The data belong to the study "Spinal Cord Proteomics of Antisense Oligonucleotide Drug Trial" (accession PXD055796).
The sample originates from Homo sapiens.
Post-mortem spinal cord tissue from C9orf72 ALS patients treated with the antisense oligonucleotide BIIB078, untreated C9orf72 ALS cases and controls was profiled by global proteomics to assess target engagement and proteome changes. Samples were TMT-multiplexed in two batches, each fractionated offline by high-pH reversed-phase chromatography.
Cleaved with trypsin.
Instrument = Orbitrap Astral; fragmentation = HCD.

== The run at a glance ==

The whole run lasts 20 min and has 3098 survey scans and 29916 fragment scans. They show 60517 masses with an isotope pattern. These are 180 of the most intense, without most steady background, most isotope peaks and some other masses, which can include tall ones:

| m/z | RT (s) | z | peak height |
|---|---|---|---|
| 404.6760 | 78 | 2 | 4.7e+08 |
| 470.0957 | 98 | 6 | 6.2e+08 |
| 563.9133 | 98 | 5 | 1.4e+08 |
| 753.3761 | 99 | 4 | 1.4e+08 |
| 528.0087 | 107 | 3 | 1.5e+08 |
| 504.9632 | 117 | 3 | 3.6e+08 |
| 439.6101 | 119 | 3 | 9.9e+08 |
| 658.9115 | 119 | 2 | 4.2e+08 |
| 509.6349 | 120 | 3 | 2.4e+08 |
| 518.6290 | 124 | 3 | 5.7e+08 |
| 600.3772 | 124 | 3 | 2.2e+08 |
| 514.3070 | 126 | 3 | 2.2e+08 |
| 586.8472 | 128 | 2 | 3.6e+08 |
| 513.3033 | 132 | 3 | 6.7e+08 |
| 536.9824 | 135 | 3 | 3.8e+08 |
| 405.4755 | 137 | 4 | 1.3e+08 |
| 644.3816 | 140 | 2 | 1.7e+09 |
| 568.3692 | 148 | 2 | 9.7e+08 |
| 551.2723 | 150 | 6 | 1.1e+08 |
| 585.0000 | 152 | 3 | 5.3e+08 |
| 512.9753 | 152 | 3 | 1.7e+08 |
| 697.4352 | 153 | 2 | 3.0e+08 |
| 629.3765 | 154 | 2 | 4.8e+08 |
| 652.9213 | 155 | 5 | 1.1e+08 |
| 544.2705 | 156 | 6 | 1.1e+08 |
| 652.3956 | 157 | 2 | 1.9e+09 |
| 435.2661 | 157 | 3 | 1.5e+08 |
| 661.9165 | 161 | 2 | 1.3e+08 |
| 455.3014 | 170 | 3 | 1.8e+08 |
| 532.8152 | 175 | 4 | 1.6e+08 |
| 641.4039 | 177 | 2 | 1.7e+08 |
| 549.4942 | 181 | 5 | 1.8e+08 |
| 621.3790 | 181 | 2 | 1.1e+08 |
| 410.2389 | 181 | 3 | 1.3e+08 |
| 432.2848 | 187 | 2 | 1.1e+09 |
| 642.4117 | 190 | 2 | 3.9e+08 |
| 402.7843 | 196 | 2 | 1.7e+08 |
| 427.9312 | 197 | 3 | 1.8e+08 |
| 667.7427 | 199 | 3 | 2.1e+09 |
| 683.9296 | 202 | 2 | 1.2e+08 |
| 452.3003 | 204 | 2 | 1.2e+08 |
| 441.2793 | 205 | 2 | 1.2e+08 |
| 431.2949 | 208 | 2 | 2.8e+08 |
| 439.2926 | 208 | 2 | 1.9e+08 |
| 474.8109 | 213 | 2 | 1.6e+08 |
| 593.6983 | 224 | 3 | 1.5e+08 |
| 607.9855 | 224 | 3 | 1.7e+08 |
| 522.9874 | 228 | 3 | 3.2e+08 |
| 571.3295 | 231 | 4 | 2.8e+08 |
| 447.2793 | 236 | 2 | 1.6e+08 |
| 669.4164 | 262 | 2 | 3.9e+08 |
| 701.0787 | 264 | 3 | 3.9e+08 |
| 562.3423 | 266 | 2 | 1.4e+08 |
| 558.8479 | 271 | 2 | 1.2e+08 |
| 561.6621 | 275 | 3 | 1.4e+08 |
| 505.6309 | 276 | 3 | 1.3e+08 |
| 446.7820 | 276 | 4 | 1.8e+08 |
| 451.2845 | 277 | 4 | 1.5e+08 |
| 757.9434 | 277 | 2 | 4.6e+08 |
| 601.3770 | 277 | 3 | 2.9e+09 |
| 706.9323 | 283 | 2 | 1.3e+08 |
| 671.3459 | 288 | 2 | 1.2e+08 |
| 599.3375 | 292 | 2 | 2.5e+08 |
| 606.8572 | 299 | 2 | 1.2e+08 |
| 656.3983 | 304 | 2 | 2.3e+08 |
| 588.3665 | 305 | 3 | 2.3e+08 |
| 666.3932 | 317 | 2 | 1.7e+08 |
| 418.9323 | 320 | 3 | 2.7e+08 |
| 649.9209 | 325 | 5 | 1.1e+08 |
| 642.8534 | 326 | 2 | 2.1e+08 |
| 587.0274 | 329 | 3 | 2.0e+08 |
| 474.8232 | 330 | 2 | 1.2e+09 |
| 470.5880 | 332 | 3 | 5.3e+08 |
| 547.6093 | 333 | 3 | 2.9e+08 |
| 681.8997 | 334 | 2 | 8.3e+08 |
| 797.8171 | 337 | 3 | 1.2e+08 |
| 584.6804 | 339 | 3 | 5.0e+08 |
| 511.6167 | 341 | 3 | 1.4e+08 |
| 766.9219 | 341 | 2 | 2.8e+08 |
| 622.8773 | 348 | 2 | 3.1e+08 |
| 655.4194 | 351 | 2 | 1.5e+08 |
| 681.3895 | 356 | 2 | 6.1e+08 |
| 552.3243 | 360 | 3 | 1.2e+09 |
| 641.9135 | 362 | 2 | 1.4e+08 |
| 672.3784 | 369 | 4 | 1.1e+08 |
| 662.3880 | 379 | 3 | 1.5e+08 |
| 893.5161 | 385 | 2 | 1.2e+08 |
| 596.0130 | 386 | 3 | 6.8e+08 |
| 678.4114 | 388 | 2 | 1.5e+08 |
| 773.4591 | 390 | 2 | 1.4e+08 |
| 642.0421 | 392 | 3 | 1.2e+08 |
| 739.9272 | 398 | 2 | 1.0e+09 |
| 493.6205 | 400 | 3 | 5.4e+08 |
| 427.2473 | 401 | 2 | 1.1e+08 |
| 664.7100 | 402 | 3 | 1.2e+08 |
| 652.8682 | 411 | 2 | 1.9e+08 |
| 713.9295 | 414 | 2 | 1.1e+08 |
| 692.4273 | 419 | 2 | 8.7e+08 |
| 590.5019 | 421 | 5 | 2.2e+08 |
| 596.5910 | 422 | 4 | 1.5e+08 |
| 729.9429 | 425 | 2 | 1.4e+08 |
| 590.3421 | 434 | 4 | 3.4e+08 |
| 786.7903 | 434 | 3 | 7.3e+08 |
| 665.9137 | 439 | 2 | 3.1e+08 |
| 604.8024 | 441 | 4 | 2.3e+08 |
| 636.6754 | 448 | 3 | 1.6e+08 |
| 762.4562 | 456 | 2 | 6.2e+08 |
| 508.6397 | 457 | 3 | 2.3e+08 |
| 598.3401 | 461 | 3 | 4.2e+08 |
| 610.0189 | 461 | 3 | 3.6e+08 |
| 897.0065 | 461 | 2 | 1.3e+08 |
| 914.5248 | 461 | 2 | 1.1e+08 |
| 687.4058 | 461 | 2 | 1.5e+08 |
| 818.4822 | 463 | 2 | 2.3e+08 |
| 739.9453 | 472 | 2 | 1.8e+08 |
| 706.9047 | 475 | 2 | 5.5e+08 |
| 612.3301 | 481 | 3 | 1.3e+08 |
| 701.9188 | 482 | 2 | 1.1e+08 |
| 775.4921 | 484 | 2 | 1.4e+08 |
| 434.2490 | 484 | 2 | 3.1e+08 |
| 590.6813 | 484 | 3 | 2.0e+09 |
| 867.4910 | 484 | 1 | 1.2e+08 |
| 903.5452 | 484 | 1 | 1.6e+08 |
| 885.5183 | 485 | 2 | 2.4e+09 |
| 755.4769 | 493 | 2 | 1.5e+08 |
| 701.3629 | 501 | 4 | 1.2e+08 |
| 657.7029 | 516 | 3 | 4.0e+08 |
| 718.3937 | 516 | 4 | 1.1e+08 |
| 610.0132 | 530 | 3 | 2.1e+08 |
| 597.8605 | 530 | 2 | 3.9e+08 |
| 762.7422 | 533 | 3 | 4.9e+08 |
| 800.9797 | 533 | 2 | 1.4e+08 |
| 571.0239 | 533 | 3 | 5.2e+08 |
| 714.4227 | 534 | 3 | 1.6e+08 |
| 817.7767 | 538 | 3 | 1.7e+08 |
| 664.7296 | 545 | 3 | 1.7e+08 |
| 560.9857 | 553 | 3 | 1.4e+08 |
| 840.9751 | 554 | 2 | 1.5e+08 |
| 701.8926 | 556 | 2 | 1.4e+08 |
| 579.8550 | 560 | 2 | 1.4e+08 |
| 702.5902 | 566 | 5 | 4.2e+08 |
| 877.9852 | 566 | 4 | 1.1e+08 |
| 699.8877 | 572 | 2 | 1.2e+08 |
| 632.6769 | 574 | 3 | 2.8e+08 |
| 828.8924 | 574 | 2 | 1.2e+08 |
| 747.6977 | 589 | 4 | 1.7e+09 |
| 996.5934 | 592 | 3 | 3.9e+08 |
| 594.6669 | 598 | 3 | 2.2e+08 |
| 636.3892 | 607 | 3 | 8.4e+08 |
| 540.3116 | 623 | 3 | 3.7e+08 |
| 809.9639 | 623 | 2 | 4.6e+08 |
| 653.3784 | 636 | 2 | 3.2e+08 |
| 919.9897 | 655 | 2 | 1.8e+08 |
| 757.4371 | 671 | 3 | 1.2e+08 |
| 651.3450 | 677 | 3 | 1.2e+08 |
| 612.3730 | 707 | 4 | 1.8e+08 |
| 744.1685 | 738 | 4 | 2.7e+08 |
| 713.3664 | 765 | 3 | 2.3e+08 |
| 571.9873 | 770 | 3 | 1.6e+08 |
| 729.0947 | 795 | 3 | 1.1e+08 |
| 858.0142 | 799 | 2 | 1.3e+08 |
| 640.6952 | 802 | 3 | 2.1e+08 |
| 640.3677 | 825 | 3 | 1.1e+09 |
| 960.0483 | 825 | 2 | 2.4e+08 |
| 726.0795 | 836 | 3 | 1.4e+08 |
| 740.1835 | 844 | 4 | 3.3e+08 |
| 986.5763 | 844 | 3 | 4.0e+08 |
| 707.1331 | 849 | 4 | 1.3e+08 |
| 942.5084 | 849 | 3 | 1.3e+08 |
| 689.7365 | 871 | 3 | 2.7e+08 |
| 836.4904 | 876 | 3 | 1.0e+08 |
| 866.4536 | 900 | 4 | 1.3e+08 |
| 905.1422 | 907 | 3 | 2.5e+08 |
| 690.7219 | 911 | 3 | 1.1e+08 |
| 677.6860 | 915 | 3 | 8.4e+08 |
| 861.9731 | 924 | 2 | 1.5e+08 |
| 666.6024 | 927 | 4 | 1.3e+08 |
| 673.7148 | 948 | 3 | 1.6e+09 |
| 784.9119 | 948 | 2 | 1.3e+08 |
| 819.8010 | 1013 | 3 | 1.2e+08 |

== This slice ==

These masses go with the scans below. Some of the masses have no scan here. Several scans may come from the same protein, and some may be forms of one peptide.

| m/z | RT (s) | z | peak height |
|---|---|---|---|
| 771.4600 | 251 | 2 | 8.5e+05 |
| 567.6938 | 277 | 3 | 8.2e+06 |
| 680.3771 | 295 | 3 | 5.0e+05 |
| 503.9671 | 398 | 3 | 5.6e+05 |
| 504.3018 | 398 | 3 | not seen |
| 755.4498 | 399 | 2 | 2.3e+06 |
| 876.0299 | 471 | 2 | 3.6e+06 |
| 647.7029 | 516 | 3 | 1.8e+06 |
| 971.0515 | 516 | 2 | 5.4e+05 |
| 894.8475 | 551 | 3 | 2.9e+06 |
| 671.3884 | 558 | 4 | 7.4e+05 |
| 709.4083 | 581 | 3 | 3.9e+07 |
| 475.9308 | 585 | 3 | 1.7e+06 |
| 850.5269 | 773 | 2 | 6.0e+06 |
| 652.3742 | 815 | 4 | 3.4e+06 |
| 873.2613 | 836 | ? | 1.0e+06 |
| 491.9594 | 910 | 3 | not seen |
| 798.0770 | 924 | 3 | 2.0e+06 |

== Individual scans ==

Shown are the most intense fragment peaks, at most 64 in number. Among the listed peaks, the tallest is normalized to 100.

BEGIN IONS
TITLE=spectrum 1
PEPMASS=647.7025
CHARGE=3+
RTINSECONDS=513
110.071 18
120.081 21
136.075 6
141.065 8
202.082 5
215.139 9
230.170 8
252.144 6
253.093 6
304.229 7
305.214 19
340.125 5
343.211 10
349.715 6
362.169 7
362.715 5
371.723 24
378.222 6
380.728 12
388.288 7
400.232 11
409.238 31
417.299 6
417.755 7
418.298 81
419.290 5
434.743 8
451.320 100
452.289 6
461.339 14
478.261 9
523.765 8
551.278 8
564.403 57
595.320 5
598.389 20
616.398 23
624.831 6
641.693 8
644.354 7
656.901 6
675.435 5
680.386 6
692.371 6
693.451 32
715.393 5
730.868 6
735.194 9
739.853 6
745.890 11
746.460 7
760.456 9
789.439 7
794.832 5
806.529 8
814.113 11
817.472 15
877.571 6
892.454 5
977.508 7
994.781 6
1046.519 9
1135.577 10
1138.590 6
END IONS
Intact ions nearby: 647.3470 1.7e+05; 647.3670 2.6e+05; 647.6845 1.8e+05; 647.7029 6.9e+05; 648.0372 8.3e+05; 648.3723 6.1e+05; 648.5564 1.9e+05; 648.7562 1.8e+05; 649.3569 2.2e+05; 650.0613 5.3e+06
Putative peptide: [TMTpro]-LPTSGGC[Carbamidomethyl]SALELK[TMTpro]
Confidence in the match: high
Source protein: Arsenite methyltransferase (AS3MT, Q9HBK9)
Peak assignments: y(1) 451.320, b(1) 418.298, y(2) 564.403, y(3) 693.451, b(3) 616.398, b(3)-H2O 598.389, whole tag 305.214, b(6) 817.472, b(9) 1135.577, b(8)-H2O 1046.519, b(5) 760.456, precursor-H2O+++ 641.693, y(4) 806.529, b(7) 977.508, y(5) 877.571, y(3)-H2O 675.435, SGG internal 202.082

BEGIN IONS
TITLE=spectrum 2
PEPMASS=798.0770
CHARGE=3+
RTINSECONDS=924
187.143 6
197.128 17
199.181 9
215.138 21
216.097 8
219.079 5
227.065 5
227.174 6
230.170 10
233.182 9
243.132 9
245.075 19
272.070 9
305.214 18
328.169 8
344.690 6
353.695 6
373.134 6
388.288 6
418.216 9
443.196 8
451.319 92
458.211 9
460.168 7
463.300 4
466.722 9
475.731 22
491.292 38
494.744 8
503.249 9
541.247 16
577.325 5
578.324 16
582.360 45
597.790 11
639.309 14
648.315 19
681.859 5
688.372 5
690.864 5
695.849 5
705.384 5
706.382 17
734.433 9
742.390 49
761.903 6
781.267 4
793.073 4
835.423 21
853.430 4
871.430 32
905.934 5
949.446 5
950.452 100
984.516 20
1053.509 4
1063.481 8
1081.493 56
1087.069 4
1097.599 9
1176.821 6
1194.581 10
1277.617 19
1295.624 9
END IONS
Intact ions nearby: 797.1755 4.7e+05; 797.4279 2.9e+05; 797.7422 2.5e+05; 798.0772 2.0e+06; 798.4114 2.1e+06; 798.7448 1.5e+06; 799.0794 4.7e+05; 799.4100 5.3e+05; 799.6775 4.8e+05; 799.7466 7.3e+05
Putative peptide: [TMTpro]-WSQEDMLTLLEC[Carbamidomethyl]MK[TMTpro]
Confidence in the match: high
Source protein: Nucleolar transcription factor 1 (UBTF, P17480)
Peak assignments: b(5) 950.452, y(1) 451.319, b(6) 1081.493, y(3) 742.390, y(2) 582.360, b(1) 491.292, y(4) 871.430, b(4) 835.423, LT internal 215.138, y(5) 984.516, ED internal 245.075, b(8)-H2O 1277.617, whole tag 305.214, b(3) 706.382, LT-H2O internal 197.128, b(2) 578.324, b(7) 1194.581, LL-CO internal 199.181, y(6) 1097.599, b(8) 1295.624, LE internal 243.132, SQ internal 216.097, b(6)-H2O 1063.481, SQED internal 460.168, LL internal 227.174, QED internal 373.134, LT-CO internal 187.143, b(3)-H2O 688.372, ED-H2O internal 227.065, a(1) 463.300

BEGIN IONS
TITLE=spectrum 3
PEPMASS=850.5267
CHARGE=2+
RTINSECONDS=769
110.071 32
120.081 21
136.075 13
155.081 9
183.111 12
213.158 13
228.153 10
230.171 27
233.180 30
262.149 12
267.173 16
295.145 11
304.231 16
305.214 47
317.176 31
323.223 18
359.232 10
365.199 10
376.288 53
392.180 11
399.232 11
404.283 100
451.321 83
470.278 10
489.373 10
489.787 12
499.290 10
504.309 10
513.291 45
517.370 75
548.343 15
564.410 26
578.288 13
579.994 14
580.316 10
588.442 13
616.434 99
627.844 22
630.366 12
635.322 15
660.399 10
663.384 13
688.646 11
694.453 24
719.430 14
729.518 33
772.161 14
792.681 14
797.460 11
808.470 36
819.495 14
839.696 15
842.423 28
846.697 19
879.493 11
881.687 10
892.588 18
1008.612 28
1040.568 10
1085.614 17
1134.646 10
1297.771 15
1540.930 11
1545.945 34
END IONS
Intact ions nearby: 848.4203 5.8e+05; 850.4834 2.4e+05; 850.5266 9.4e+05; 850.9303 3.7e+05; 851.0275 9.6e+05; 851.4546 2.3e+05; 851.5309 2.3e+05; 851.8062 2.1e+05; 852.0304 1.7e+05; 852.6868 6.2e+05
Putative peptide: [TMTpro]-VLVLYDEIK[TMTpro]
Confidence in the match: low
Competing matches: [TMTpro]-VLVLYDELK[TMTpro] (low)
Source protein: ADP/ATP translocase 3 (SLC25A6, P12236) (or a close relative)
Peak assignments for the first candidate: b(1) 404.283, b(3) 616.434, y(1) 451.321, b(2) 517.370, a(1) 376.288, whole tag 305.214, y(4) 808.470, b(4) 729.518, y(2) 564.410, b(5) 892.588, a(3) 588.442, Y immonium 136.075, LYD internal 392.180, a(2) 489.373

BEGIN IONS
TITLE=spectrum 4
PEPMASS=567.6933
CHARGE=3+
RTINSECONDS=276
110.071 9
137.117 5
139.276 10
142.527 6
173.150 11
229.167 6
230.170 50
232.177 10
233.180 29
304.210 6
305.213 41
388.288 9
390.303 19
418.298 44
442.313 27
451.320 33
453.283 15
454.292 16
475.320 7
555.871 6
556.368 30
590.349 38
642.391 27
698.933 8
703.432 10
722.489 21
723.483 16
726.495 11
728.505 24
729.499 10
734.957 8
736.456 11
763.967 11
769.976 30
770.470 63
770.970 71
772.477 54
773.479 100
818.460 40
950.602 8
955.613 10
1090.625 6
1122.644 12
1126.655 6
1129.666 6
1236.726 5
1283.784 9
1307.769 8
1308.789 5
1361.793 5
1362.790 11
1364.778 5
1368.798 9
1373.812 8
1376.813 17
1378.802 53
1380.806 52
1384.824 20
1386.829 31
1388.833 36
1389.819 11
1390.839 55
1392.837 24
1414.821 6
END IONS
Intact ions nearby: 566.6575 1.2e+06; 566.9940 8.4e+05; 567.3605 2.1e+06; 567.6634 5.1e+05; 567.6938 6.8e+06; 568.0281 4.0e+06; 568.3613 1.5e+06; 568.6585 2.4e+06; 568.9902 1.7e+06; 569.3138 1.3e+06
Putative peptide: [TMTpro]-IGDLDK[TMTpro]K[TMTpro]
Confidence in the match: high
Source protein: Gamma-aminobutyric acid receptor-associated protein (GABARAP, O95166)
Peak assignments: b(1) 418.298, whole tag 305.213, b(5) 818.460, b(3) 590.349, y(1) 451.320, y(4)++ 556.368, y(2)++ 442.313, y(6)++ 642.391, a(1) 390.303, b(4) 703.432, y(6) 1283.784, b(2) 475.320

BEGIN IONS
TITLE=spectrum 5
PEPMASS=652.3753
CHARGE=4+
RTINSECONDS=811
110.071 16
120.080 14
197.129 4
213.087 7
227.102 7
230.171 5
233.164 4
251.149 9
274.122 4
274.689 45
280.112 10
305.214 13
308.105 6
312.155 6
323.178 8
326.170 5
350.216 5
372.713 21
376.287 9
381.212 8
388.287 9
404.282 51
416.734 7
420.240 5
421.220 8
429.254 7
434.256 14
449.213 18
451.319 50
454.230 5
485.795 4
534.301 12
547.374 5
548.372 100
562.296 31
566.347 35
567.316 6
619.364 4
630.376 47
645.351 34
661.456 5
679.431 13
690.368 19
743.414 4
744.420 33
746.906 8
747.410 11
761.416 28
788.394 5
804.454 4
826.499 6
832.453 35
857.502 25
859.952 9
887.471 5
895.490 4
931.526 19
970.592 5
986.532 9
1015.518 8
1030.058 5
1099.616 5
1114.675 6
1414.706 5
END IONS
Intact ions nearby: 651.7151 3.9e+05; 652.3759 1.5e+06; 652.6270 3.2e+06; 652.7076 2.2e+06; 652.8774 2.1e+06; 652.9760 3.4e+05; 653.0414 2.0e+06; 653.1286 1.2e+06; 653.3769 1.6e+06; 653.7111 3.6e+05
Putative peptide: [TMTpro]-VPEMAVPDVHLPEVQLPK[TMTpro]
Confidence in the match: high
Source protein: Periaxin (PRX, Q9BXM0)
Peak assignments: y(2) 548.372, b(1) 404.282, y(1) 451.319, b(3) 630.376, y(2)++ 274.689, b(5) 832.453, PDVHL internal 562.296, b(4) 761.416, b(10)++ 690.368, b(6) 931.526, PDVH internal 449.213, H immonium 110.071, whole tag 305.214, b(11)++ 13C 747.410, HL internal 251.149, b(13)++ 859.952, a(1) 376.287, b(11)++ 746.906, PD internal 213.087, PE internal 227.102, y(7) 1114.675, VPD internal 312.155, PEVQL internal 567.316, PEVQ internal 454.230, b(16)++ 1030.058, y(3) 661.456, PEV internal 326.170, VHL internal 350.216, a(5) 804.454, VP internal 197.129
Another precursor seems to contribute: [TMTpro]-EPNVLIC[Carbamidomethyl]FIDK[TMTpro], charge 3, m/z 652.71; its peaks: y(2) 566.347, b(3) 645.351, y(3) 679.431, b(4) 744.420, y(4) 826.499, b(5) 857.502, b(6) 970.592, y(5) 986.532, y(6) 1099.616

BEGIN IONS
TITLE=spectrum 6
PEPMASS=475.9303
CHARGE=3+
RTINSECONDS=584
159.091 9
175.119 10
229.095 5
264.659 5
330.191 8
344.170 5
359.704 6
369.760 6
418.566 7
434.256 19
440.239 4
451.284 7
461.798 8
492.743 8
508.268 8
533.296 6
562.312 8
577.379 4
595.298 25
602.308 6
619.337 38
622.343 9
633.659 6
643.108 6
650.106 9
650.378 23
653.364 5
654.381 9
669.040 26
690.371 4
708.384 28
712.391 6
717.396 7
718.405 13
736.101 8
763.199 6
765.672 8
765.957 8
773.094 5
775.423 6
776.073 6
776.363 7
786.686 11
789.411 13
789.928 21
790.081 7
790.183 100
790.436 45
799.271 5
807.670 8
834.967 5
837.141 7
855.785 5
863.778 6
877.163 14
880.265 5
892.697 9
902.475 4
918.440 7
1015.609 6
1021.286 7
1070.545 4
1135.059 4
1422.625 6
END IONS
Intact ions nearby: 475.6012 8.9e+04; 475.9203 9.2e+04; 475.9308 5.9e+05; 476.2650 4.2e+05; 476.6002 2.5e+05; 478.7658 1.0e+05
Putative peptide: [TMTpro]-EQGVLSFWR
Confidence in the match: high
Source protein: ADP/ATP translocase 3 (SLC25A6, P12236) (or a close relative)
Peak assignments: b(3) 619.337, y(5) 708.384, y(4) 595.298, b(1) 434.256, b(4) 718.405, y(1) 175.119, W immonium 159.091, b(2) 562.312, y(3) 508.268, b(3)-NH3 602.308, y(2)-NH3 344.170, y(5)-H2O 690.371

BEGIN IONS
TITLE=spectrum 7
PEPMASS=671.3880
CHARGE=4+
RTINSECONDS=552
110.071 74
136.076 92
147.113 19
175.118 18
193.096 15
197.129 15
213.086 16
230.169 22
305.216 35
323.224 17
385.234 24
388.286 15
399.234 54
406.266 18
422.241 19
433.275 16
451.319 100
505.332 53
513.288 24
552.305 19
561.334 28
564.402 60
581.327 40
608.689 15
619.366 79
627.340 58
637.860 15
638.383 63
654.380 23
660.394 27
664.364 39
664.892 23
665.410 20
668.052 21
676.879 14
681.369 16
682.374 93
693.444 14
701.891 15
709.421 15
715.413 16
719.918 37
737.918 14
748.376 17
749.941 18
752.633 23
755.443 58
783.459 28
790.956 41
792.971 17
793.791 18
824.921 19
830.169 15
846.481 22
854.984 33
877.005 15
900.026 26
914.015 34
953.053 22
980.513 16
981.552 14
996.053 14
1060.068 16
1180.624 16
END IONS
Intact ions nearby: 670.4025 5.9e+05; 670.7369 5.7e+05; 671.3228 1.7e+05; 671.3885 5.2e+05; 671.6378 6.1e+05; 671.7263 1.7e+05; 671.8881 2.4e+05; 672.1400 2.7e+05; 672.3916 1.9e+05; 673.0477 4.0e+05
Putative peptide: [TMTpro]-TVPTGDLALRPGTVSGYEIK[TMTpro]
Confidence in the match: fairly high
Source protein: Periaxin (PRX, Q9BXM0)
Peak assignments: y(1) 451.319, Y immonium 136.076, y(2) 564.402, b(2) 505.332, whole tag 305.216, b(16)++ 914.015, b(10)++ 664.892, b(18)++ 1060.068, y(16)-H2O++ 981.552, y(3) 693.444

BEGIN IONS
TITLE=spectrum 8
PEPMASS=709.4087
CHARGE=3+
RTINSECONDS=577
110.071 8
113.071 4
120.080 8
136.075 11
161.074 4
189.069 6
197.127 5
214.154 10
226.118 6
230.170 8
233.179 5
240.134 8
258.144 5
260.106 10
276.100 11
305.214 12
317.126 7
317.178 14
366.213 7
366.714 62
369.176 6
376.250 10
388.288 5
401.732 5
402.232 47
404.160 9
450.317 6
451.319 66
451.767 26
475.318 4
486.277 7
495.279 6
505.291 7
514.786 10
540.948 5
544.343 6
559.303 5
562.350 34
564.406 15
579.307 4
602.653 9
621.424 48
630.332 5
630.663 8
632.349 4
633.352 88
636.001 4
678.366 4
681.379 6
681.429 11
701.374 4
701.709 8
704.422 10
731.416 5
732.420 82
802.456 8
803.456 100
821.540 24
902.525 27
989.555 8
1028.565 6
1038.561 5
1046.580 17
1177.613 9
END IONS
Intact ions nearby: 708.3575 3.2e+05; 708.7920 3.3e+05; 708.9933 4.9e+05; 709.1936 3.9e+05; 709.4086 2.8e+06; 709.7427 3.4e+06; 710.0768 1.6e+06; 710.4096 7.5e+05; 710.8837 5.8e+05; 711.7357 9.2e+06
Putative peptide: [TMTpro]-AEGAVAVSGMQLSGLK[TMTpro]
Confidence in the match: high
Source protein: Periaxin (PRX, Q9BXM0)
Peak assignments: b(6) 803.456, b(4) 633.352, b(5) 732.420, y(1) 451.319, y(3) 621.424, b(7) 902.525, y(5) 821.540, b(9) 1046.580, y(2) 564.406, whole tag 305.214, SGM internal 276.100, a(5) 704.422, b(1) 376.250, MQ internal 260.106, SGMQ internal 404.160, b(10) 1177.613, y(14)-H2O++ 802.456, b(8) 989.555, AVS-H2O internal 240.134, GMQ internal 317.126, b(2) 505.291, b(9)-H2O 1028.565, GM internal 189.069, AVS internal 258.144, GM-CO internal 161.074

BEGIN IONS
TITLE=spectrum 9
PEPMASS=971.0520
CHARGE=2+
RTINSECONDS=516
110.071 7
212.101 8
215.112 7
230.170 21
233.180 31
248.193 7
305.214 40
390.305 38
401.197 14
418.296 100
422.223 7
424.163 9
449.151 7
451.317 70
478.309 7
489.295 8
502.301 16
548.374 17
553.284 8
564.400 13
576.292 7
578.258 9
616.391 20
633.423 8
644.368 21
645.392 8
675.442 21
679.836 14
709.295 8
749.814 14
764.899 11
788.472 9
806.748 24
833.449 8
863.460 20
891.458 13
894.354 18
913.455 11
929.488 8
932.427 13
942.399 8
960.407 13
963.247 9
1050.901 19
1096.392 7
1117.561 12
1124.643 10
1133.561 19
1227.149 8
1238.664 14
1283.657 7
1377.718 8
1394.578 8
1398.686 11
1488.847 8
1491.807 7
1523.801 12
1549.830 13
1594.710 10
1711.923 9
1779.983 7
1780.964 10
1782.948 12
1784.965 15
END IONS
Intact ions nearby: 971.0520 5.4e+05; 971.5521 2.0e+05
The same neutral mass as scan 1, at another charge and at about the same time. Shared peaks include that scan's b(1), b(3), y(1) and y(2).
Putative peptide: [TMTpro]-LPTSGGC[Carbamidomethyl]SALELK[TMTpro]
Confidence in the match: high
Source protein: Arsenite methyltransferase (AS3MT, Q9HBK9)
Peak assignments: b(1) 418.296, y(1) 451.317, whole tag 305.214, a(1) 390.305, y(3)-H2O 675.442, b(3) 616.391, y(9) 1238.664, SALE internal 401.197, y(2) 564.400, b(9)-H2O 1117.561, y(12) 1523.801

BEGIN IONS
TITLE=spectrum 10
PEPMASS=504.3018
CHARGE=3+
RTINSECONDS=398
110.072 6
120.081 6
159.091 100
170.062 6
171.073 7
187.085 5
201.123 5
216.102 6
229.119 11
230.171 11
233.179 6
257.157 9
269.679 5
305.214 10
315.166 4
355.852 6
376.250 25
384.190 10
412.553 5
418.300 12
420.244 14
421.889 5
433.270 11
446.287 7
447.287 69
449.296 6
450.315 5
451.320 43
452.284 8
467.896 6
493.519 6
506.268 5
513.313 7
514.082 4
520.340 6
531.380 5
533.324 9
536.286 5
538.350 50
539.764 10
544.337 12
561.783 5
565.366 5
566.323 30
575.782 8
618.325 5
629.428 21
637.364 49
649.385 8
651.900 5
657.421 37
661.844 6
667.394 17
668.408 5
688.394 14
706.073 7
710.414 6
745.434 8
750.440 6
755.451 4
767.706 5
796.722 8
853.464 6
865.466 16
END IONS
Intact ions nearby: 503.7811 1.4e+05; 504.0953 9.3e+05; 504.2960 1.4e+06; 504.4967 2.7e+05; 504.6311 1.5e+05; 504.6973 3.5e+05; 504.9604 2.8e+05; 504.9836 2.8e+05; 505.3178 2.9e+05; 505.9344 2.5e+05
Putative peptide: [TMTpro]-AAPLWESK[TMTpro] selected as M+1
Confidence in the match: high
Source protein: 5'-AMP-activated protein kinase subunit gamma-2 (PRKAG2, Q9UGJ0)
Peak assignments: W immonium 159.091, b(2) 447.287, y(2) 538.350, y(1) 451.320, b(4) 657.421, b(1) 376.250, a(4) 629.428, y(3) 667.394, b(3) 544.337, whole tag 305.214, y(3)-H2O 649.385, y(4) 853.464, y(2)-H2O 520.340, y(2)++ 269.679, precursor++ 755.451

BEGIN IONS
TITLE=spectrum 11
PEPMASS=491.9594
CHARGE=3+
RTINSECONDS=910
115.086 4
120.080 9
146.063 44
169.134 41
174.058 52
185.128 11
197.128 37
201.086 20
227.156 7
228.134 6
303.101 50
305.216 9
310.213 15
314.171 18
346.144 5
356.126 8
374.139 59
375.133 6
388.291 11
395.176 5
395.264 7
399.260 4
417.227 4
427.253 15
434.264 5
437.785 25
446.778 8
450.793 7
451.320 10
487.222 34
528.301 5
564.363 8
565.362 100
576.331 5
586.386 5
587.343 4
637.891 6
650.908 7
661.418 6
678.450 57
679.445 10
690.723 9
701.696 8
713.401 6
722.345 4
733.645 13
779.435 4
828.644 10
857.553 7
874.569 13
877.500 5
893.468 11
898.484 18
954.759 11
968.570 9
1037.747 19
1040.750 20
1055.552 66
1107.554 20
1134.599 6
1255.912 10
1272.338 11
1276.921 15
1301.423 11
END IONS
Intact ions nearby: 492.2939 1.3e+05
Putative peptide: [Acetyl]-MEALIPVINK[TMTpro]
Confidence in the match: high
Source protein: Dynamin-1-like protein (DNM1L, O00429)
Peak assignments: y(2) 565.362, b(3) 374.139, y(3) 678.450, b(1) 174.058, b(2) 303.101, a(1) 146.063, PV-CO internal 169.134, PV internal 197.128, b(4) 487.222, y(5)++ 437.785, EA internal 201.086, EAL internal 314.171, IPV internal 310.213, EALI internal 427.253, y(5) 874.569, AL internal 185.128, y(1) 451.320, whole tag 305.216, b(3)-H2O 356.126, y(5)-NH3 857.553, ALIP internal 395.264, y(9)++ 650.908, IN internal 228.134, y(3)-NH3 661.418, a(3) 346.144, y(8)++ 586.386

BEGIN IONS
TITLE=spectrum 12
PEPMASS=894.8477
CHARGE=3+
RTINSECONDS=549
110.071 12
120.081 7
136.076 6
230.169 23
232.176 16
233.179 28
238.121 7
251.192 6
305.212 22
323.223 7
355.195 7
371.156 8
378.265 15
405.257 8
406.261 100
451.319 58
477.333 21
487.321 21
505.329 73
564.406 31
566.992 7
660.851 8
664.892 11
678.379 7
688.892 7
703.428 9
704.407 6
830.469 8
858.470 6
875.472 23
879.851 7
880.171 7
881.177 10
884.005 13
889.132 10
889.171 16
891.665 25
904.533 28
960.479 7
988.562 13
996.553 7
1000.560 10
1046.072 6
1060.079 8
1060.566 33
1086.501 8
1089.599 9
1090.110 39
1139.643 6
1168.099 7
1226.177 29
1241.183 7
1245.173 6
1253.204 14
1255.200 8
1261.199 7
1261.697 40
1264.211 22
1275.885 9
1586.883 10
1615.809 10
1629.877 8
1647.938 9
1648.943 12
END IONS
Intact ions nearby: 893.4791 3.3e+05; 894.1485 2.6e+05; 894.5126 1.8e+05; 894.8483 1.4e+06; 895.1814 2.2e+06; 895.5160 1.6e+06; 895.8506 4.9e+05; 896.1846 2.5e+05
Same neutral mass as scan 7, at another charge and at about the same time. Recurring here: that scan's b(2), b(10)++, b(18)++, y(1) and y(2).
Putative peptide: [TMTpro]-TVPTGDLALRPGTVSGYEIK[TMTpro]
Confidence in the match: fairly high
Source protein: Periaxin (PRX, Q9BXM0)
Peak assignments: b(1) 406.261, b(2) 505.329, y(1) 451.319, y(2) 564.406, y(14)++ 904.533, b(6) 875.472, whole tag 305.212, b(2)-H2O 487.321, a(2) 477.333, precursor-NH3+++ 889.171, a(1) 378.265, b(7) 988.562, b(10)++ 664.892, y(6) 1000.560, b(4) 703.428, y(18)++ 1089.599, PTGD internal 371.156, b(18)++ 1060.079, VPTG internal 355.195, Y immonium 136.076

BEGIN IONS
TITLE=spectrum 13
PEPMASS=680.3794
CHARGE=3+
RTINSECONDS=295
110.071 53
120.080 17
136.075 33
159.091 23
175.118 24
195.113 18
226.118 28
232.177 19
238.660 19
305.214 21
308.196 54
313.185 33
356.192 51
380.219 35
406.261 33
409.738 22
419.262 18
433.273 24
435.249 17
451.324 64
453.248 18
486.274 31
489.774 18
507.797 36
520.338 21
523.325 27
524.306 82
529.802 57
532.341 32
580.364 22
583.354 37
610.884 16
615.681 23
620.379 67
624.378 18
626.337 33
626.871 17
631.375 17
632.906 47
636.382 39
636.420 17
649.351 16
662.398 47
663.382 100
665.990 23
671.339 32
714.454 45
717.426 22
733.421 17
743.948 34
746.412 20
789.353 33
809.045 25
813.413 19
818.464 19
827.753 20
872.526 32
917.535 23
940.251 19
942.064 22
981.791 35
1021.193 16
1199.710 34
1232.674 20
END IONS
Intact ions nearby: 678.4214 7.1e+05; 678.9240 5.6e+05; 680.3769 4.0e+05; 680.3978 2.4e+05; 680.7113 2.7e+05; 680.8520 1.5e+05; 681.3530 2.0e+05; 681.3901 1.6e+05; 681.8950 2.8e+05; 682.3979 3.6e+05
Putative peptide: [TMTpro]-TPQQLWYTHEK[TMTpro]
Confidence in the match: high
Source protein: Nucleolar transcription factor 1 (UBTF, P17480)
Peak assignments: y(1) 451.324, H immonium 110.071, Y immonium 136.075, b(1) 406.261, b(5) 872.526, W immonium 159.091, y(2) 580.364, y(3) 717.426, y(4)++ 409.738, whole tag 305.214, y(4) 818.464, b(3) 631.375

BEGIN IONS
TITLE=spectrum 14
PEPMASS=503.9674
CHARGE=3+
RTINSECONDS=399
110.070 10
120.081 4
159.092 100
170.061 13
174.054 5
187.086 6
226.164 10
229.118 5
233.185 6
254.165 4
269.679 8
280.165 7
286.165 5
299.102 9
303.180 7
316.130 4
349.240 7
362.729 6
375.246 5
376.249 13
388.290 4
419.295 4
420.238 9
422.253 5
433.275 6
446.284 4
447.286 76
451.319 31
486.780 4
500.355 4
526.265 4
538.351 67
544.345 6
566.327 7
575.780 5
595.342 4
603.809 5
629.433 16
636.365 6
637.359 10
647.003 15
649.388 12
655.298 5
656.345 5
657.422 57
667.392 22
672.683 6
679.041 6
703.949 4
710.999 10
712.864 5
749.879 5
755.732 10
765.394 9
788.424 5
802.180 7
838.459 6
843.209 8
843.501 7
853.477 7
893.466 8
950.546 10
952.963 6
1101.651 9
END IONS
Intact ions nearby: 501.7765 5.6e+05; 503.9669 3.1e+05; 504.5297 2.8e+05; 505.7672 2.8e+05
Putative peptide: [TMTpro]-AAPLWESK[TMTpro]
Confidence in the match: high
Source protein: 5'-AMP-activated protein kinase subunit gamma-2 (PRKAG2, Q9UGJ0)
Peak assignments: W immonium 159.092, b(2) 447.286, y(2) 538.351, b(4) 657.422, y(1) 451.319, y(3) 667.392, a(4) 629.433, b(1) 376.249, y(3)-H2O 649.388, y(1)++ 226.164, y(2)++ 269.679, y(4) 853.477, b(5) 843.501, b(3) 544.345, WE internal 316.130, PLWE internal 526.265, a(2) 419.295

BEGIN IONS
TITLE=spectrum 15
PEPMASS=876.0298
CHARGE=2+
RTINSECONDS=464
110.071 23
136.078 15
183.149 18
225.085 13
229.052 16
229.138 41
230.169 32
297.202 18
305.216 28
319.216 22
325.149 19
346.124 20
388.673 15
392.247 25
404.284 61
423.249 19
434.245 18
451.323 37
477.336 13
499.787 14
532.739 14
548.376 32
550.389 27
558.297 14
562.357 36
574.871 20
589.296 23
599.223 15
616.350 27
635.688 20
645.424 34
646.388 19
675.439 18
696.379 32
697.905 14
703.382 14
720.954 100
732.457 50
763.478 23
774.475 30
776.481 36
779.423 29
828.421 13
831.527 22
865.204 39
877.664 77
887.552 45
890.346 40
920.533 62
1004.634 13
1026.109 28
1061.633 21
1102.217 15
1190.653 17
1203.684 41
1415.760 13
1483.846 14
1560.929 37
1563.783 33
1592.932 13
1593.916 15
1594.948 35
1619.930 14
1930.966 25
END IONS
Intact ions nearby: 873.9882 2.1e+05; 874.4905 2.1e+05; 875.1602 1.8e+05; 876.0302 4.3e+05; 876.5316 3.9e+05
Putative peptide: [TMTpro]-SLGIGVSGPEVK[TMTpro]
Confidence in the match: high
Source protein: Periaxin (PRX, Q9BXM0)
Peak assignments: y(6) 920.533, b(5) 732.457, y(1) 451.323, b(3) 562.357, y(4) 776.481, whole tag 305.216, y(2) 550.389, b(1) 392.247, b(6) 831.527, b(4) 675.439, a(2) 477.336

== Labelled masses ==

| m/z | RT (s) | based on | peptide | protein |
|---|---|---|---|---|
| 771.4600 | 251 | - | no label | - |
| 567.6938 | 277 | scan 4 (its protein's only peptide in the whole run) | [TMTpro]-IGDLDK[TMTpro]K[TMTpro] | GABARAP (rests on one peptide) |
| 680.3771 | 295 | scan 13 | [TMTpro]-TPQQLWYTHEK[TMTpro] | UBTF |
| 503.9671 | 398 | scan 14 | [TMTpro]-AAPLWESK[TMTpro] | PRKAG2 |
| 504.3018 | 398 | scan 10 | [TMTpro]-AAPLWESK[TMTpro] selected as M+1 | PRKAG2 |
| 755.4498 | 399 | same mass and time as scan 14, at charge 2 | [TMTpro]-AAPLWESK[TMTpro] | PRKAG2 |
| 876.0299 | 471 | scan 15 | [TMTpro]-SLGIGVSGPEVK[TMTpro] | PRX |
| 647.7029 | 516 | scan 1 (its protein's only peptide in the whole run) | [TMTpro]-LPTSGGC[Carbamidomethyl]SALELK[TMTpro] | AS3MT (rests on one peptide) |
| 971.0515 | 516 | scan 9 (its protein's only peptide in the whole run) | [TMTpro]-LPTSGGC[Carbamidomethyl]SALELK[TMTpro] | AS3MT (rests on one peptide) |
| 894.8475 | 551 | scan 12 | [TMTpro]-TVPTGDLALRPGTVSGYEIK[TMTpro] | PRX |
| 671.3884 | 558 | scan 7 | [TMTpro]-TVPTGDLALRPGTVSGYEIK[TMTpro] | PRX |
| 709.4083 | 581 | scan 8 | [TMTpro]-AEGAVAVSGMQLSGLK[TMTpro] | PRX |
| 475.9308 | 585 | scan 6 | [TMTpro]-EQGVLSFWR | SLC25A6 (or a close relative) |
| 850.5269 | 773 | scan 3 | [TMTpro]-VLVLYDEIK[TMTpro] (I or L uncertain) | SLC25A6 (or a close relative) |
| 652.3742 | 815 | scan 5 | [TMTpro]-VPEMAVPDVHLPEVQLPK[TMTpro] | PRX |
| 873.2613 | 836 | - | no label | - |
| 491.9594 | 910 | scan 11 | [Acetyl]-MEALIPVINK[TMTpro] | DNM1L |
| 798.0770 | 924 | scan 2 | [TMTpro]-WSQEDMLTLLEC[Carbamidomethyl]MK[TMTpro] | UBTF |

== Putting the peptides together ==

- Scans 2 and 13: 2 peptides of Nucleolar transcription factor 1 (UBTF, P17480). These scans cover residues 22-35 and 201-211 of its 764 residues.
- Scans 3 and 6: 2 peptides of ADP/ATP translocase 3 (SLC25A6, P12236). These scans cover residues 64-72 and 287-295 of its 298 residues. Each could also come from a close relative.
- Scans 5, 7, 8, 12 and 15: 4 peptides of Periaxin (PRX, Q9BXM0). These scans cover residues 99-118, 424-435, 608-625 and 1112-1127 of its 1461 residues.